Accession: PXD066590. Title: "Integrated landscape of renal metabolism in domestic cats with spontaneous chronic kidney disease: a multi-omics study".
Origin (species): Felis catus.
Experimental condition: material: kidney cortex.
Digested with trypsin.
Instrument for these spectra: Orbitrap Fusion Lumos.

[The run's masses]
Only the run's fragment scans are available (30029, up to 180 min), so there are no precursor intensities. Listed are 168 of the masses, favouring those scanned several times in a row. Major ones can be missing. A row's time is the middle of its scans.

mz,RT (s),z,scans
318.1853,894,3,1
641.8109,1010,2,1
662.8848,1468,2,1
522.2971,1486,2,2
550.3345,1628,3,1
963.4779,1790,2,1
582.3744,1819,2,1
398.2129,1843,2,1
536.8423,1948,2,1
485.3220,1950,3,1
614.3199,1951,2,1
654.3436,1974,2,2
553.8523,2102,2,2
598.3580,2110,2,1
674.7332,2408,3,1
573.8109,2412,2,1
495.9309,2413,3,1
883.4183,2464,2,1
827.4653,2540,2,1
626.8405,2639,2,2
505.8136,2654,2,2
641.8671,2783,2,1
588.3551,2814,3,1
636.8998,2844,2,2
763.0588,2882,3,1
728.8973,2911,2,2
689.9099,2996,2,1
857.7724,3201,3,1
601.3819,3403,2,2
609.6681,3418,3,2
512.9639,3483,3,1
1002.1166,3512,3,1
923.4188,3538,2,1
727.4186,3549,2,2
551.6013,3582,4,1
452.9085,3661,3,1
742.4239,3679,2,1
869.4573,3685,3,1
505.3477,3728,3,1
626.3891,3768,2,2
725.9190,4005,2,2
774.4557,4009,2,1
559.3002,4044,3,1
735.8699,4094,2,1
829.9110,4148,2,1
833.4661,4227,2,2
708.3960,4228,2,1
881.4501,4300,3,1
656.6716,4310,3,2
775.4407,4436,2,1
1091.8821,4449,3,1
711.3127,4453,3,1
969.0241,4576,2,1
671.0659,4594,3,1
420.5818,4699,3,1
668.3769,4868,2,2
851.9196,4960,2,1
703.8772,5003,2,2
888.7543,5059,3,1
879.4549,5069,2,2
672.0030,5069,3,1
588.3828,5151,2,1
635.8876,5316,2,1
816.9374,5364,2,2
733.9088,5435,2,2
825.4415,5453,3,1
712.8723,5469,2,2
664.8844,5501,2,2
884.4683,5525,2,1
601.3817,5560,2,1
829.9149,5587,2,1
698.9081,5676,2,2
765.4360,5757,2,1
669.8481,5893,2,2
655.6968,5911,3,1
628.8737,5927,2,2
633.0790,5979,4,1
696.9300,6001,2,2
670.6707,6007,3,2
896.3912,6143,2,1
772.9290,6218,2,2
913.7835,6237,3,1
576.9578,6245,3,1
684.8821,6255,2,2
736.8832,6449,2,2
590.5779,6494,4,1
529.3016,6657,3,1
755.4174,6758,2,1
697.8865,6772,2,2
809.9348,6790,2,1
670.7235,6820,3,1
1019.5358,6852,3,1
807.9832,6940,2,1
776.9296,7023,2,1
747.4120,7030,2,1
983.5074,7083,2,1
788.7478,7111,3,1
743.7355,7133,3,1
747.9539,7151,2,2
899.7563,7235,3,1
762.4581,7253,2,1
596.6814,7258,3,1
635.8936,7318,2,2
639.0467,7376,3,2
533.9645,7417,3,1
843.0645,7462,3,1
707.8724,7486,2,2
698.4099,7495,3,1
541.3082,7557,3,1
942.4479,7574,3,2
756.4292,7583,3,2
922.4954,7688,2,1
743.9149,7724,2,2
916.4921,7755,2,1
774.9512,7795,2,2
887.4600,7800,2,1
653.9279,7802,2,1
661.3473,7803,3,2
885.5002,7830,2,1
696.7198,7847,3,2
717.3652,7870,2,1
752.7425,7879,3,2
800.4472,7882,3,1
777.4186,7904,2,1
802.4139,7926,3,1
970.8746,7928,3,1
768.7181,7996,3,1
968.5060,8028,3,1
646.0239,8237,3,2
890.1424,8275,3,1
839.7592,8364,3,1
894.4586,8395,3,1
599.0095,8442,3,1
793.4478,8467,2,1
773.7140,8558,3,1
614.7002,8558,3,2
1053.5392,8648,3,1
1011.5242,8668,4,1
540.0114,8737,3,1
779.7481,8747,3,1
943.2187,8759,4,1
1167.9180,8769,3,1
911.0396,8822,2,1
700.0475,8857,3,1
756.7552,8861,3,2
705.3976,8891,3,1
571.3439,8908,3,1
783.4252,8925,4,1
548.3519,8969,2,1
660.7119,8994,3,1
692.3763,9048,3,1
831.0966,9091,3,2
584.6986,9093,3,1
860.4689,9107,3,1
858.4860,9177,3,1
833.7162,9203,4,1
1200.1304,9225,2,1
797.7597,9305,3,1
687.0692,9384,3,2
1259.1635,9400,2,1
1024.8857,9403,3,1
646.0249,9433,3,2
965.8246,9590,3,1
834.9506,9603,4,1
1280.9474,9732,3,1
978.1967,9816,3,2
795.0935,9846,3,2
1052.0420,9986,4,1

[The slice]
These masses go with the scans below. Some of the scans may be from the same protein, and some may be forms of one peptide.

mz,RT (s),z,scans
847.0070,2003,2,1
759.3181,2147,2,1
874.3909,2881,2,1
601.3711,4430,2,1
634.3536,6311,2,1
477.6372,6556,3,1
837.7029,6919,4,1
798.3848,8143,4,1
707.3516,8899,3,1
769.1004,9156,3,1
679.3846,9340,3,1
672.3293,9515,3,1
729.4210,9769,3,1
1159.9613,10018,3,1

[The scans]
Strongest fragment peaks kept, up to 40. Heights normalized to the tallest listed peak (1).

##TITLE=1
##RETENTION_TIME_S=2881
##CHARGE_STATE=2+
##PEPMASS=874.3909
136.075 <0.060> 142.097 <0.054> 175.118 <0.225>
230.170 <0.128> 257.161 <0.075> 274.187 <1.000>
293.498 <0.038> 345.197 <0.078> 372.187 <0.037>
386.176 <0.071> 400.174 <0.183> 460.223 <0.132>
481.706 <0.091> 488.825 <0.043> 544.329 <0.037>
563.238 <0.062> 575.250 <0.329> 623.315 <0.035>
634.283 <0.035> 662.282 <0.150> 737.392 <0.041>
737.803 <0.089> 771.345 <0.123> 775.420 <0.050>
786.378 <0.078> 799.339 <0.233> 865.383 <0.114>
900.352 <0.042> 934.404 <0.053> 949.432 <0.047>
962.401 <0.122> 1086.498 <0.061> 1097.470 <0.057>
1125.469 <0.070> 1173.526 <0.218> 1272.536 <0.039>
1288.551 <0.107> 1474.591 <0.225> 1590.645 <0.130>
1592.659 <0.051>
Candidates:
1. [TMT6plex]-DN[Deamidated]DSHYYFSDVR - high, 99%
Protein: Long-chain-fatty-acid--CoA ligase (ACSL5, A0ABI7W132)
Fragment ions:
- imm(Y), 136.075
- y1, 175.118
- whole tag, 230.170
- y2-NH3, 257.161
- y2, 274.187
- b1, 345.197
- y3-NH3, 372.187
- b2, 460.223
- b6²⁺, 481.706
- b7²⁺, 563.238
- b3, 575.250
- y5, 623.315
- a4, 634.283
- b4, 662.282
- b10²⁺, 737.803
- a5, 771.345
- y6, 786.378
- b5, 799.339
- prec-H2O²⁺, 865.383
- a6, 934.404
- y7, 949.432
- b6, 962.401
- y8, 1086.498
- a7, 1097.470
- b7, 1125.469
- y9, 1173.526
- b8, 1272.536
- y10, 1288.551
- b10, 1474.591

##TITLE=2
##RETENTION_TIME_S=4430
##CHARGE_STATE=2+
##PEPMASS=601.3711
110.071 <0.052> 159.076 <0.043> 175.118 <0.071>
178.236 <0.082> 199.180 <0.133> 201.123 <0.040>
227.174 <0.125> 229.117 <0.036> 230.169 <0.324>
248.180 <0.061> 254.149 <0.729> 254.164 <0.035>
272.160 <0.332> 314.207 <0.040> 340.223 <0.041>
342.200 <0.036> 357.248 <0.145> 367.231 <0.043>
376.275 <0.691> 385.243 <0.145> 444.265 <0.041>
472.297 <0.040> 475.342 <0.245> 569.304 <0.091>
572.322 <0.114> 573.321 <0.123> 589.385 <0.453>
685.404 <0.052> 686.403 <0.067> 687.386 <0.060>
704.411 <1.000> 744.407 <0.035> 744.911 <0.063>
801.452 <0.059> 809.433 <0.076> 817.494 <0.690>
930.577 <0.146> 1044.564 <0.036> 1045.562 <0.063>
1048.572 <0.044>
Candidates:
1. ASLLIDNVK[TMT6plex] - high, 99%
Protein: Long-chain-fatty-acid--CoA ligase (ACSL5, A0ABI7W132)
Fragment ions:
- b2, 159.076
- int. LL-CO, 199.180
- int. SL, 201.123
- int. LL, 227.174
- int. ID, 229.117
- whole tag, 230.169
- b3-H2O, 254.149
- b3, 272.160
- int. SLL, 314.207
- int. LID, 342.200
- a4, 357.248
- b4-H2O, 367.231
- y1, 376.275
- b4, 385.243
- y2, 475.342
- y3, 589.385
- y4-H2O, 686.403
- y4-NH3, 687.386
- y4, 704.411
- b8-NH3, 809.433
- y5, 817.494
- y6, 930.577

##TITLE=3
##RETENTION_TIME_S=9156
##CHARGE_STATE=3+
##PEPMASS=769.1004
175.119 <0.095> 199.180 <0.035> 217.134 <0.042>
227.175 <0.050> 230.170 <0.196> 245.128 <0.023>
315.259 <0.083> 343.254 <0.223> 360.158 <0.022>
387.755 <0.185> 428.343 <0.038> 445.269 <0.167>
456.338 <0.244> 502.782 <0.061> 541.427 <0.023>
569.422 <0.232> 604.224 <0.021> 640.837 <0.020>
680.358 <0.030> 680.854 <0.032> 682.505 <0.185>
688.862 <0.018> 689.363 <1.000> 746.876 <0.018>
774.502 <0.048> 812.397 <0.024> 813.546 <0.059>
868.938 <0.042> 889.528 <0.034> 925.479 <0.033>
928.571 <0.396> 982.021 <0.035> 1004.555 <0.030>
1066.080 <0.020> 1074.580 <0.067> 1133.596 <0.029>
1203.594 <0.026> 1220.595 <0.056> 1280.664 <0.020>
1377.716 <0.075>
Candidates:
1. [TMT6plex]-LIILMDPFEDDLK[TMT6plex]ER - high, 99%
Protein: Long-chain-fatty-acid--CoA ligase (ACSL5, A0ABI7W132)
Fragment ions:
- y1, 175.119
- int. II-CO, 199.180
- int. PF-CO, 217.134
- int. II, 227.175
- whole tag, 230.170
- int. PF, 245.128
- a1, 315.259
- b1, 343.254
- int. LMD, 360.158
- y4²⁺, 387.755
- a2, 428.343
- y5²⁺, 445.269
- b2, 456.338
- y6²⁺, 502.782
- a3, 541.427
- b3, 569.422
- int. PFEDD, 604.224
- y8²⁺, 640.837
- y9-H2O²⁺, 680.358
- y9-NH3²⁺, 680.854
- b4, 682.505
- y9²⁺, 689.363
- y10²⁺, 746.876
- y4, 774.502
- y11²⁺, 812.397
- b5, 813.546
- y12²⁺, 868.938
- y5, 889.528
- y13²⁺, 925.479
- b6, 928.571
- y14²⁺, 982.021
- y6, 1004.555
- b14²⁺, 1066.080
- y7, 1133.596
- y8, 1280.664
- y9, 1377.716

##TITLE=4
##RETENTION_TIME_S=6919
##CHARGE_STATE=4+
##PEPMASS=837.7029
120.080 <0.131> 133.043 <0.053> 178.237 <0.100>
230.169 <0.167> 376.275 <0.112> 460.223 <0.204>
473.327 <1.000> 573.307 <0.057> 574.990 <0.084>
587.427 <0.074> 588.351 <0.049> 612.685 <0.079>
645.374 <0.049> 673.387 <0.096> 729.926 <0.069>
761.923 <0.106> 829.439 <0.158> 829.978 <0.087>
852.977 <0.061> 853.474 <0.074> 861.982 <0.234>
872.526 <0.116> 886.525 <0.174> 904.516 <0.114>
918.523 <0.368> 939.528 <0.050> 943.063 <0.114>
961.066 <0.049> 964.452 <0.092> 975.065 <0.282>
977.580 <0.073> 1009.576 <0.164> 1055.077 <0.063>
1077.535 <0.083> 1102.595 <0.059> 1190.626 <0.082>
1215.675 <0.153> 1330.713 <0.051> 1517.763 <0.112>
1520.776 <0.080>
Candidates:
1. [TMT6plex]-K[TMT6plex]PM[Oxidation]PPRPEDLSIIC[Carbamidomethyl]FTSGTTGDPK[TMT6plex] - fairly high, 90%
Protein: Long-chain-fatty-acid--CoA ligase (ACSL5, A0ABI7W132)
Fragment ions:
- imm(F), 120.080
- imm(C(cam)), 133.043
- whole tag, 230.169
- y1, 376.275
- y2, 473.327
- b11³⁺, 574.990
- b1, 587.427
- y3, 588.351
- b12³⁺, 612.685
- y4, 645.374
- b9²⁺, 761.923
- b11-H2O²⁺, 852.977
- b11-NH3²⁺, 853.474
- b11²⁺, 861.982
- b12²⁺, 918.523
- b13²⁺, 975.065
- b14²⁺, 1055.077

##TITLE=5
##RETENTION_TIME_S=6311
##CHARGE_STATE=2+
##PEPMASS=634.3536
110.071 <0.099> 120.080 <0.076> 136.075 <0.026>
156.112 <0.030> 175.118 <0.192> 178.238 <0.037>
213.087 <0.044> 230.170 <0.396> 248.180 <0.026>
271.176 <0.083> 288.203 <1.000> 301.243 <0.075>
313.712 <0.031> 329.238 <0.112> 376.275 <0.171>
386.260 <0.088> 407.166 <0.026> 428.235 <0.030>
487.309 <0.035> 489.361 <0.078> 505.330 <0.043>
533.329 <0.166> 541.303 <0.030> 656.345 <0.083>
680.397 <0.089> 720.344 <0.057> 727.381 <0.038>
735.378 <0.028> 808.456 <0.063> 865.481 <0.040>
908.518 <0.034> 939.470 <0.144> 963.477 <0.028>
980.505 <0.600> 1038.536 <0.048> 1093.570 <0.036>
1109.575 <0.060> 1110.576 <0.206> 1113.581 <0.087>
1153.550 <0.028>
Candidates:
1. [TMT6plex]-VGFFQGDIR - high, 99%
Protein: Long-chain-fatty-acid--CoA ligase (ACSL5, A0ABI7W132)
Fragment ions:
- imm(F), 120.080
- y1, 175.118
- whole tag, 230.170
- y2-NH3, 271.176
- y2, 288.203
- a1, 301.243
- b1, 329.238
- b2, 386.260
- a3, 505.330
- b3, 533.329
- b4, 680.397
- y6, 735.378
- b5, 808.456
- b6, 865.481
- y8, 939.470
- b7-NH3, 963.477
- b7, 980.505

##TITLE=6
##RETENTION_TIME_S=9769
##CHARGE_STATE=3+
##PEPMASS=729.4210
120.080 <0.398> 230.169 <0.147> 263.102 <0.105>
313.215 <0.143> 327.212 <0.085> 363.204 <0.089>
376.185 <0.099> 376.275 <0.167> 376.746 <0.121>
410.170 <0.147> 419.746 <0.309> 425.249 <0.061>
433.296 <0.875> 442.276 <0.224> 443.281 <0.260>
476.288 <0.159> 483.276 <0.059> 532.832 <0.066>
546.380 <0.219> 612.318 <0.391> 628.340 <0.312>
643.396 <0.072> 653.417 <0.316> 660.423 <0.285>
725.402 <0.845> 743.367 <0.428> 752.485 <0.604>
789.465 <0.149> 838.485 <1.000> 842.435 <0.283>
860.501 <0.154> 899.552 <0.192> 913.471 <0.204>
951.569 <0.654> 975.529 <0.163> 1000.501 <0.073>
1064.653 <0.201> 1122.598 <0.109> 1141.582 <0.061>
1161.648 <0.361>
Candidates:
1. [TMT6plex]-N[Ammonia-loss]GVEILLLFDAENLGK[TMT6plex] - medium, 70%
Protein: Long-chain-fatty-acid--CoA ligase (ACSL5, A0ABI7W132), if the peptide is right
Fragment ions:
- imm(F), 120.080
- whole tag, 230.169
- int. FD, 263.102
- int. LFD, 376.185
- y1, 376.275
- y2, 433.296
- b3, 483.276
- y3, 546.380
- b4, 612.318
- y4-NH3, 643.396
- y4, 660.423
- b5, 725.402
- y5, 789.465
- b6, 838.485
- y6, 860.501
- b7, 951.569
- y7, 975.529
- b8, 1064.653
- y8, 1122.598

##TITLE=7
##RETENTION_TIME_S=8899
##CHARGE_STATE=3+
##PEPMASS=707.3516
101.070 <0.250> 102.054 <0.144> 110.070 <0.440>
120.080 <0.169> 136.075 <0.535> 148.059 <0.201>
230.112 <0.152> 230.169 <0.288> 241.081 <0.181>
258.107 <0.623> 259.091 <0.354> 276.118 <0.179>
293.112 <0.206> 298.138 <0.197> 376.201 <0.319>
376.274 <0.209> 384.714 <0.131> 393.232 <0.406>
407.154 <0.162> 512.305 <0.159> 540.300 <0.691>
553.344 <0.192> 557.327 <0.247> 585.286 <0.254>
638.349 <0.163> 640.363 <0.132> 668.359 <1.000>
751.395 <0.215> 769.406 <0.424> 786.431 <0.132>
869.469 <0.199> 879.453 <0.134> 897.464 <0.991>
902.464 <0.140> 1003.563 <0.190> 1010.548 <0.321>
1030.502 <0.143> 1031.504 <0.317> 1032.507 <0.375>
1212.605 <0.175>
Candidates:
1. [TMT6plex]-YFQTQIN[Deamidated]SLYENIQE - fairly high, 85%
2. [TMT6plex]-YFQTQINSLYEN[Deamidated]IQE - very low, 10%
Protein: Long-chain-fatty-acid--CoA ligase (ACSL5, A0ABI7W132)
Fragment ions (first sequence):
- imm(Q), 101.070
- imm(E), 102.054
- imm(F), 120.080
- imm(Y), 136.075
- y1, 148.059
- int. QT, 230.112
- whole tag, 230.169
- y2-H2O, 258.107
- y2-NH3, 259.091
- y2, 276.118
- int. YE, 293.112
- b1, 393.232
- int. YEN, 407.154
- a2, 512.305
- b2, 540.300
- a3, 640.363
- b3, 668.359
- b4-H2O, 751.395
- b4, 769.406
- a5, 869.469
- b5-H2O, 879.453
- b5, 897.464
- b6, 1010.548
- b8, 1212.605

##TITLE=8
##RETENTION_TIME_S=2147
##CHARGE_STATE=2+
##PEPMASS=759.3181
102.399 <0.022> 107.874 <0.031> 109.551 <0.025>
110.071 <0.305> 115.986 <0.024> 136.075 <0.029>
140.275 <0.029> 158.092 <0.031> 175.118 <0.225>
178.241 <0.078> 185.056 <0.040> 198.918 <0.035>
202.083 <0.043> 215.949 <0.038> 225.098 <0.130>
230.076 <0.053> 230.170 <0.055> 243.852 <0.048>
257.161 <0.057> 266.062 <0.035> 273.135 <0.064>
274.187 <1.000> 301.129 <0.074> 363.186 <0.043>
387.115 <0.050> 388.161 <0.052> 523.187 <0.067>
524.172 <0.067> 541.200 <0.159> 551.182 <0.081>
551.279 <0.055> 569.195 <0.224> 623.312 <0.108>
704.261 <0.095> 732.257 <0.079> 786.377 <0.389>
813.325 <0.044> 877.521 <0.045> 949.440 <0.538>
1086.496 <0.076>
Against scan 1, this peptide measures about 230.15 Da lighter. Recurring here: that scan's y1, y2, y5, y6, y7 and y8. Moved by the same mass: that scan's b2 to 230.076, b5 to 569.195, b6 to 732.257.
Candidates:
1. DNDSHYYFSDVR - high, 99%
Protein: Long-chain-fatty-acid--CoA ligase (ACSL5, A0ABI7W132)
Fragment ions:
- imm(H), 110.071
- imm(Y), 136.075
- y1-NH3, 158.092
- y1, 175.118
- a2, 202.083
- int. SH, 225.098
- b2, 230.076
- y2-NH3, 257.161
- int. HY-CO, 273.135
- y2, 274.187
- int. HY, 301.129
- int. SHY, 388.161
- a5, 541.200
- b5-H2O, 551.182
- b5, 569.195
- y5, 623.312
- a6, 704.261
- b6, 732.257
- y6, 786.377
- y7, 949.440
- y8, 1086.496

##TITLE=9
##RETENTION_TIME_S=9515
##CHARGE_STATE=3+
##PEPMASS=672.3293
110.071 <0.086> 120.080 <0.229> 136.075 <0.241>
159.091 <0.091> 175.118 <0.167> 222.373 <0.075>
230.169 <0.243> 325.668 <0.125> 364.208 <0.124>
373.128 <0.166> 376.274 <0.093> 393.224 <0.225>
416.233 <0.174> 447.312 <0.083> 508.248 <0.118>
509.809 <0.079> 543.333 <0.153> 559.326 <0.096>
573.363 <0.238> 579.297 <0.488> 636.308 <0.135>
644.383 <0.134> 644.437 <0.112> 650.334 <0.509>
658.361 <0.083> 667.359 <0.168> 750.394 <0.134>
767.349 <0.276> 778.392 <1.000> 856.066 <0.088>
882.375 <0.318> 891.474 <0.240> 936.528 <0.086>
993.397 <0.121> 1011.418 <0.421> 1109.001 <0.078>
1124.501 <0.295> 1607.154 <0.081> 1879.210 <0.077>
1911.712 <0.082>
Candidates:
1. [TMT6plex]-ADYAQLLEDMQN[Deamidated]AFR - high, 99%
Protein: V-type proton ATPase catalytic subunit A (ATP6V1A, A0ABI7XGE4)
Fragment ions:
- imm(F), 120.080
- imm(Y), 136.075
- y1, 175.118
- whole tag, 230.169
- y3, 393.224
- b2, 416.233
- y4, 508.248
- b3, 579.297
- y5, 636.308
- b4, 650.334
- a5, 750.394
- y6, 767.349
- b5, 778.392
- y7, 882.375
- b6, 891.474
- y8, 1011.418
- y9, 1124.501

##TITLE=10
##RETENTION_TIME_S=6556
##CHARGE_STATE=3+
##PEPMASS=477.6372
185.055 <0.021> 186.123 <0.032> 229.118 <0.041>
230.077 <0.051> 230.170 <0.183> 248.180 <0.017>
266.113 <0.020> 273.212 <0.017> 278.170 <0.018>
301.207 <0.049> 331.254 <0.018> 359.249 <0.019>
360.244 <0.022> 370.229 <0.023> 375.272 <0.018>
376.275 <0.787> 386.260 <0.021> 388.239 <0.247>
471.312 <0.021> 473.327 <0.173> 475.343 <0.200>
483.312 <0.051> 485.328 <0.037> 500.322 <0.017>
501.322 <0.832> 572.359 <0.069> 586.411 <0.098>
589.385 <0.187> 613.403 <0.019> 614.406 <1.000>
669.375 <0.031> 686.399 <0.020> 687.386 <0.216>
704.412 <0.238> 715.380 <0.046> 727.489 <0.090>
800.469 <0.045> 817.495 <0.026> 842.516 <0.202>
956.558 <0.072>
Relative to scan 2, the neutral mass is about 229.16 Da heavier. The peaks in common include scan 2's y1, y2, y3, y4 and y5. Shifted by that mass: scan 2's b2 to 388.239, b3 to 501.322, b4 to 614.406.
Candidates:
1. [TMT6plex]-ASLLIDNVK[TMT6plex] - high, 99%
Protein: Long-chain-fatty-acid--CoA ligase (ACSL5, A0ABI7W132)
Fragment ions:
- int. ID, 229.118
- int. DN, 230.077
- whole tag, 230.170
- a1, 273.212
- b1, 301.207
- y1-NH3, 359.249
- a2, 360.244
- b2-H2O, 370.229
- y1, 376.275
- b2, 388.239
- a3, 473.327
- y2, 475.343
- b3-H2O, 483.312
- b3, 501.322
- y3-NH3, 572.359
- a4, 586.411
- y3, 589.385
- b4, 614.406
- y4-H2O, 686.399
- y4-NH3, 687.386
- y4, 704.412
- b5, 727.489
- y5-NH3, 800.469
- y5, 817.495
- b6, 842.516
- b7, 956.558

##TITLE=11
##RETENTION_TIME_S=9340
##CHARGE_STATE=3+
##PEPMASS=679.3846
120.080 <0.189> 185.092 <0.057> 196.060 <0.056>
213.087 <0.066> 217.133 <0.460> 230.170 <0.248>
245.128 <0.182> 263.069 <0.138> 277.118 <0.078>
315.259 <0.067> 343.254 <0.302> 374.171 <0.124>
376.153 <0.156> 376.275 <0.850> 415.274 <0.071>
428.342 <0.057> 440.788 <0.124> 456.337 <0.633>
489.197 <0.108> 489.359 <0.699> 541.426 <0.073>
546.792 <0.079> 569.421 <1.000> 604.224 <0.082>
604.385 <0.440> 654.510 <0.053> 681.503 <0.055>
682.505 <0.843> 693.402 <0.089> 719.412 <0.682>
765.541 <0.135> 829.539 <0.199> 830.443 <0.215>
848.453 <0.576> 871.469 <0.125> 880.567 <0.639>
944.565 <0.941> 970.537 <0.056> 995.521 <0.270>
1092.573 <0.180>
Compared with scan 3, the neutral mass is about 269.15 Da lighter. The peaks in common include scan 3's b1, b2, b3 and b4.
Candidates:
1. [TMT6plex]-LIILM[Oxidation]DPFEDDLK[TMT6plex] - high, 99%
Protein: Long-chain-fatty-acid--CoA ligase (ACSL5, A0ABI7W132)
Fragment ions:
- imm(F), 120.080
- int. DP-CO, 185.092
- int. DP, 213.087
- int. PF-CO, 217.133
- whole tag, 230.170
- int. PF, 245.128
- int. M[Oxidation]D, 263.069
- int. FE, 277.118
- a1, 315.259
- b1, 343.254
- int. PFE, 374.171
- int. LM[Oxidation]D, 376.153
- y1, 376.275
- a2, 428.342
- b2, 456.337
- int. DPFE, 489.197
- y2, 489.359
- a3, 541.426
- y7²⁺, 546.792
- b3, 569.421
- int. PFEDD, 604.224
- y3, 604.385
- a4, 654.510
- b4, 682.505
- y4, 719.412
- b5-CH4SO, 765.541
- b5, 829.539
- y5-H2O, 830.443
- y5, 848.453
- b6-CH4SO, 880.567
- b6, 944.565
- y6, 995.521
- y7, 1092.573

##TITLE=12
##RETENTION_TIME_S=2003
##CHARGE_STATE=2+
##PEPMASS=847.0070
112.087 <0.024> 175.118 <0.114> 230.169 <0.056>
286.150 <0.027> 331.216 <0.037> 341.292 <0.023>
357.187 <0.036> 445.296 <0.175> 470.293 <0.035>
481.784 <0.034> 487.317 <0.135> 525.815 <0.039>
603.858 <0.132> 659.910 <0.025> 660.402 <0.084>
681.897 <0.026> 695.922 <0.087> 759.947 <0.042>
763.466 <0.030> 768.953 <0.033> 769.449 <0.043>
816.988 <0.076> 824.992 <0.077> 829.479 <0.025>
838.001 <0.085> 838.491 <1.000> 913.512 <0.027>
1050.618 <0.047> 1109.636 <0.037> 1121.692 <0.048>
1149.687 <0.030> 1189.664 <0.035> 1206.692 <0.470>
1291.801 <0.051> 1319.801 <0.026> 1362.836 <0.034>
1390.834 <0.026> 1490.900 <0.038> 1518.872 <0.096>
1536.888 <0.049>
Candidates:
1. [TMT6plex]-TRPPVAAGAVGLAQR - high, 99%
Protein: Medium-chain specific acyl-CoA dehydrogenase, mitochondrial (ALDH1A3, A0ABI7Y1A1)
Fragment ions:
- imm(R-NH3), 112.087
- y1, 175.118
- whole tag, 230.169
- y2-NH3, 286.150
- b1, 331.216
- y3-NH3, 357.187
- b2-NH3, 470.293
- b8-NH3²⁺, 481.784
- b2, 487.317
- b9²⁺, 525.815
- b11²⁺, 603.858
- b12²⁺, 660.402
- y14²⁺, 681.897
- b13²⁺, 695.922
- b14²⁺, 759.947
- b5-NH3, 763.466
- prec-H2O²⁺, 838.001
- prec-NH3²⁺, 838.491
- y10, 913.512
- b9, 1050.618
- y12, 1109.636
- a10, 1121.692
- b10, 1149.687
- y13-NH3, 1189.664
- b11, 1206.692
- a12, 1291.801
- b12, 1319.801
- a13, 1362.836
- b13, 1390.834
- a14, 1490.900
- b14, 1518.872

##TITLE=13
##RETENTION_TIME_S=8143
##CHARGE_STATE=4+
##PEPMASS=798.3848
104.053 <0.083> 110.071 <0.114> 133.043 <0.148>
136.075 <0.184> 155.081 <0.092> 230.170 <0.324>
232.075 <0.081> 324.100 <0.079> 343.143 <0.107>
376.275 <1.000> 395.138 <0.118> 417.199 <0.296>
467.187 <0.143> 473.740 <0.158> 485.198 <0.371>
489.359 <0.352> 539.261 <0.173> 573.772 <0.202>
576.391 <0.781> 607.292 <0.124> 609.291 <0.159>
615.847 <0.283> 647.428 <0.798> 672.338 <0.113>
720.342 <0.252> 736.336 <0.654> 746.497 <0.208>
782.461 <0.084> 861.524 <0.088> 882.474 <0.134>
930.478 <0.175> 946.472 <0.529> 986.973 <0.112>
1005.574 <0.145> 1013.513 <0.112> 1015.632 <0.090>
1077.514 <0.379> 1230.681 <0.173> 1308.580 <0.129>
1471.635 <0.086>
Candidates:
1. [TMT6plex]-M[Oxidation]TEEPLMC[Carbamidomethyl]AYC[Carbamidomethyl]VTEPGAGSDVASIK[TMT6plex] - high, 99%
Protein: Medium-chain specific acyl-CoA dehydrogenase, mitochondrial (ALDH1A3, A0ABI7Y1A1)
Fragment ions:
- imm(M), 104.053
- imm(C(cam)), 133.043
- imm(Y), 136.075
- int. PG, 155.081
- whole tag, 230.170
- int. C[Carbamidomethyl]A, 232.075
- int. YC[Carbamidomethyl], 324.100
- y1, 376.275
- int. C[Carbamidomethyl]AY, 395.138
- int. PGAGSD, 485.198
- y2, 489.359
- y3, 576.391
- b3, 607.292
- y11²⁺, 615.847
- y4, 647.428
- b4-CH4SO, 672.338
- b4, 736.336
- y5, 746.497
- y6, 861.524
- b6-CH4SO, 882.474
- b6, 946.472
- y8, 1005.574
- b7-CH4SO, 1013.513
- b7, 1077.514
- y11, 1230.681
- b9, 1308.580
- b10, 1471.635

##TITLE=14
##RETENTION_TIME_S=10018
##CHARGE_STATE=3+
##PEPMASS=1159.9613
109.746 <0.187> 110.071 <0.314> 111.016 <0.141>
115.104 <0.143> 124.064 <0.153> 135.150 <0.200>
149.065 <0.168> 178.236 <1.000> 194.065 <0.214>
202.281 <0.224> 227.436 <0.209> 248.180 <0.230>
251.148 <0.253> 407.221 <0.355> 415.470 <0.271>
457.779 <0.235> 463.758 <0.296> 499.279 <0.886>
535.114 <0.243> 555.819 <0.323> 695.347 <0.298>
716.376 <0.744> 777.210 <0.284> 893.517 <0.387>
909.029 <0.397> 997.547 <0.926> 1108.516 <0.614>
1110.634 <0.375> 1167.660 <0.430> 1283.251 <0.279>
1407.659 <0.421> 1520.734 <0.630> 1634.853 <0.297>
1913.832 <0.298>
Candidates:
1. [TMT6plex]-DLGGSGPLAIGLSVALGHLLAIDYTGC[Carbamidomethyl]GINPAR - low, 60%
Protein: Aquaporin-1 (AQP1, A0ABI7XLC5), if the peptide is right
Fragment ions:
- imm(H), 110.071
- b6, 716.376
- b9, 997.547
- y10, 1108.516
- b10, 1110.634
- b11, 1167.660
- y13, 1407.659
- y14, 1520.734

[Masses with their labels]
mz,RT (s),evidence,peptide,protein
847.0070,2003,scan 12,[TMT6plex]-TRPPVAAGAVGLAQR,ALDH1A3
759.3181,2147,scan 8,DNDSHYYFSDVR,ACSL5
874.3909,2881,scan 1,[TMT6plex]-DN[Deamidated]DSHYYFSDVR,ACSL5
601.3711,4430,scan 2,ASLLIDNVK[TMT6plex],ACSL5
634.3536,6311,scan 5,[TMT6plex]-VGFFQGDIR,ACSL5
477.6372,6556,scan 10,[TMT6plex]-ASLLIDNVK[TMT6plex],ACSL5
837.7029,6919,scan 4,[TMT6plex]-K[TMT6plex]PM[Oxidation]PPRPEDLSIIC[Carbamidomethyl]FTSGTTGDPK[TMT6plex],ACSL5
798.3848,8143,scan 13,[TMT6plex]-M[Oxidation]TEEPLMC[Carbamidomethyl]AYC[Carbamidomethyl]VTEPGAGSDVASIK[TMT6plex],ALDH1A3
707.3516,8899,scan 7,[TMT6plex]-YFQTQIN[Deamidated]SLYENIQE (site uncertain),ACSL5
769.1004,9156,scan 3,[TMT6plex]-LIILMDPFEDDLK[TMT6plex]ER,ACSL5
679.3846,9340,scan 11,[TMT6plex]-LIILM[Oxidation]DPFEDDLK[TMT6plex],ACSL5
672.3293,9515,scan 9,[TMT6plex]-ADYAQLLEDMQN[Deamidated]AFR,ATP6V1A
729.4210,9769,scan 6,[TMT6plex]-N[Ammonia-loss]GVEILLLFDAENLGK[TMT6plex] (uncertain),"ACSL5, if the peptide is right"
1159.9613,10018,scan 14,[TMT6plex]-DLGGSGPLAIGLSVALGHLLAIDYTGC[Carbamidomethyl]GINPAR (uncertain),"AQP1, if the peptide is right"

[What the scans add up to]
- Scans 1, 2, 3, 4, 5, 7, 8, 10 and 11: 7 peptides of Long-chain-fatty-acid--CoA ligase (ACSL5, A0ABI7W132). These scans cover residues 117-128, 244-252, 261-275, 299-322, 379-387 and 722-736 of its 736 residues. Scan 6 may belong here too.
- Scans 12 and 13: 2 peptides of Medium-chain specific acyl-CoA dehydrogenase, mitochondrial (ALDH1A3, A0ABI7Y1A1). These scans cover residues 209-233 and 340-354 of its 481 residues.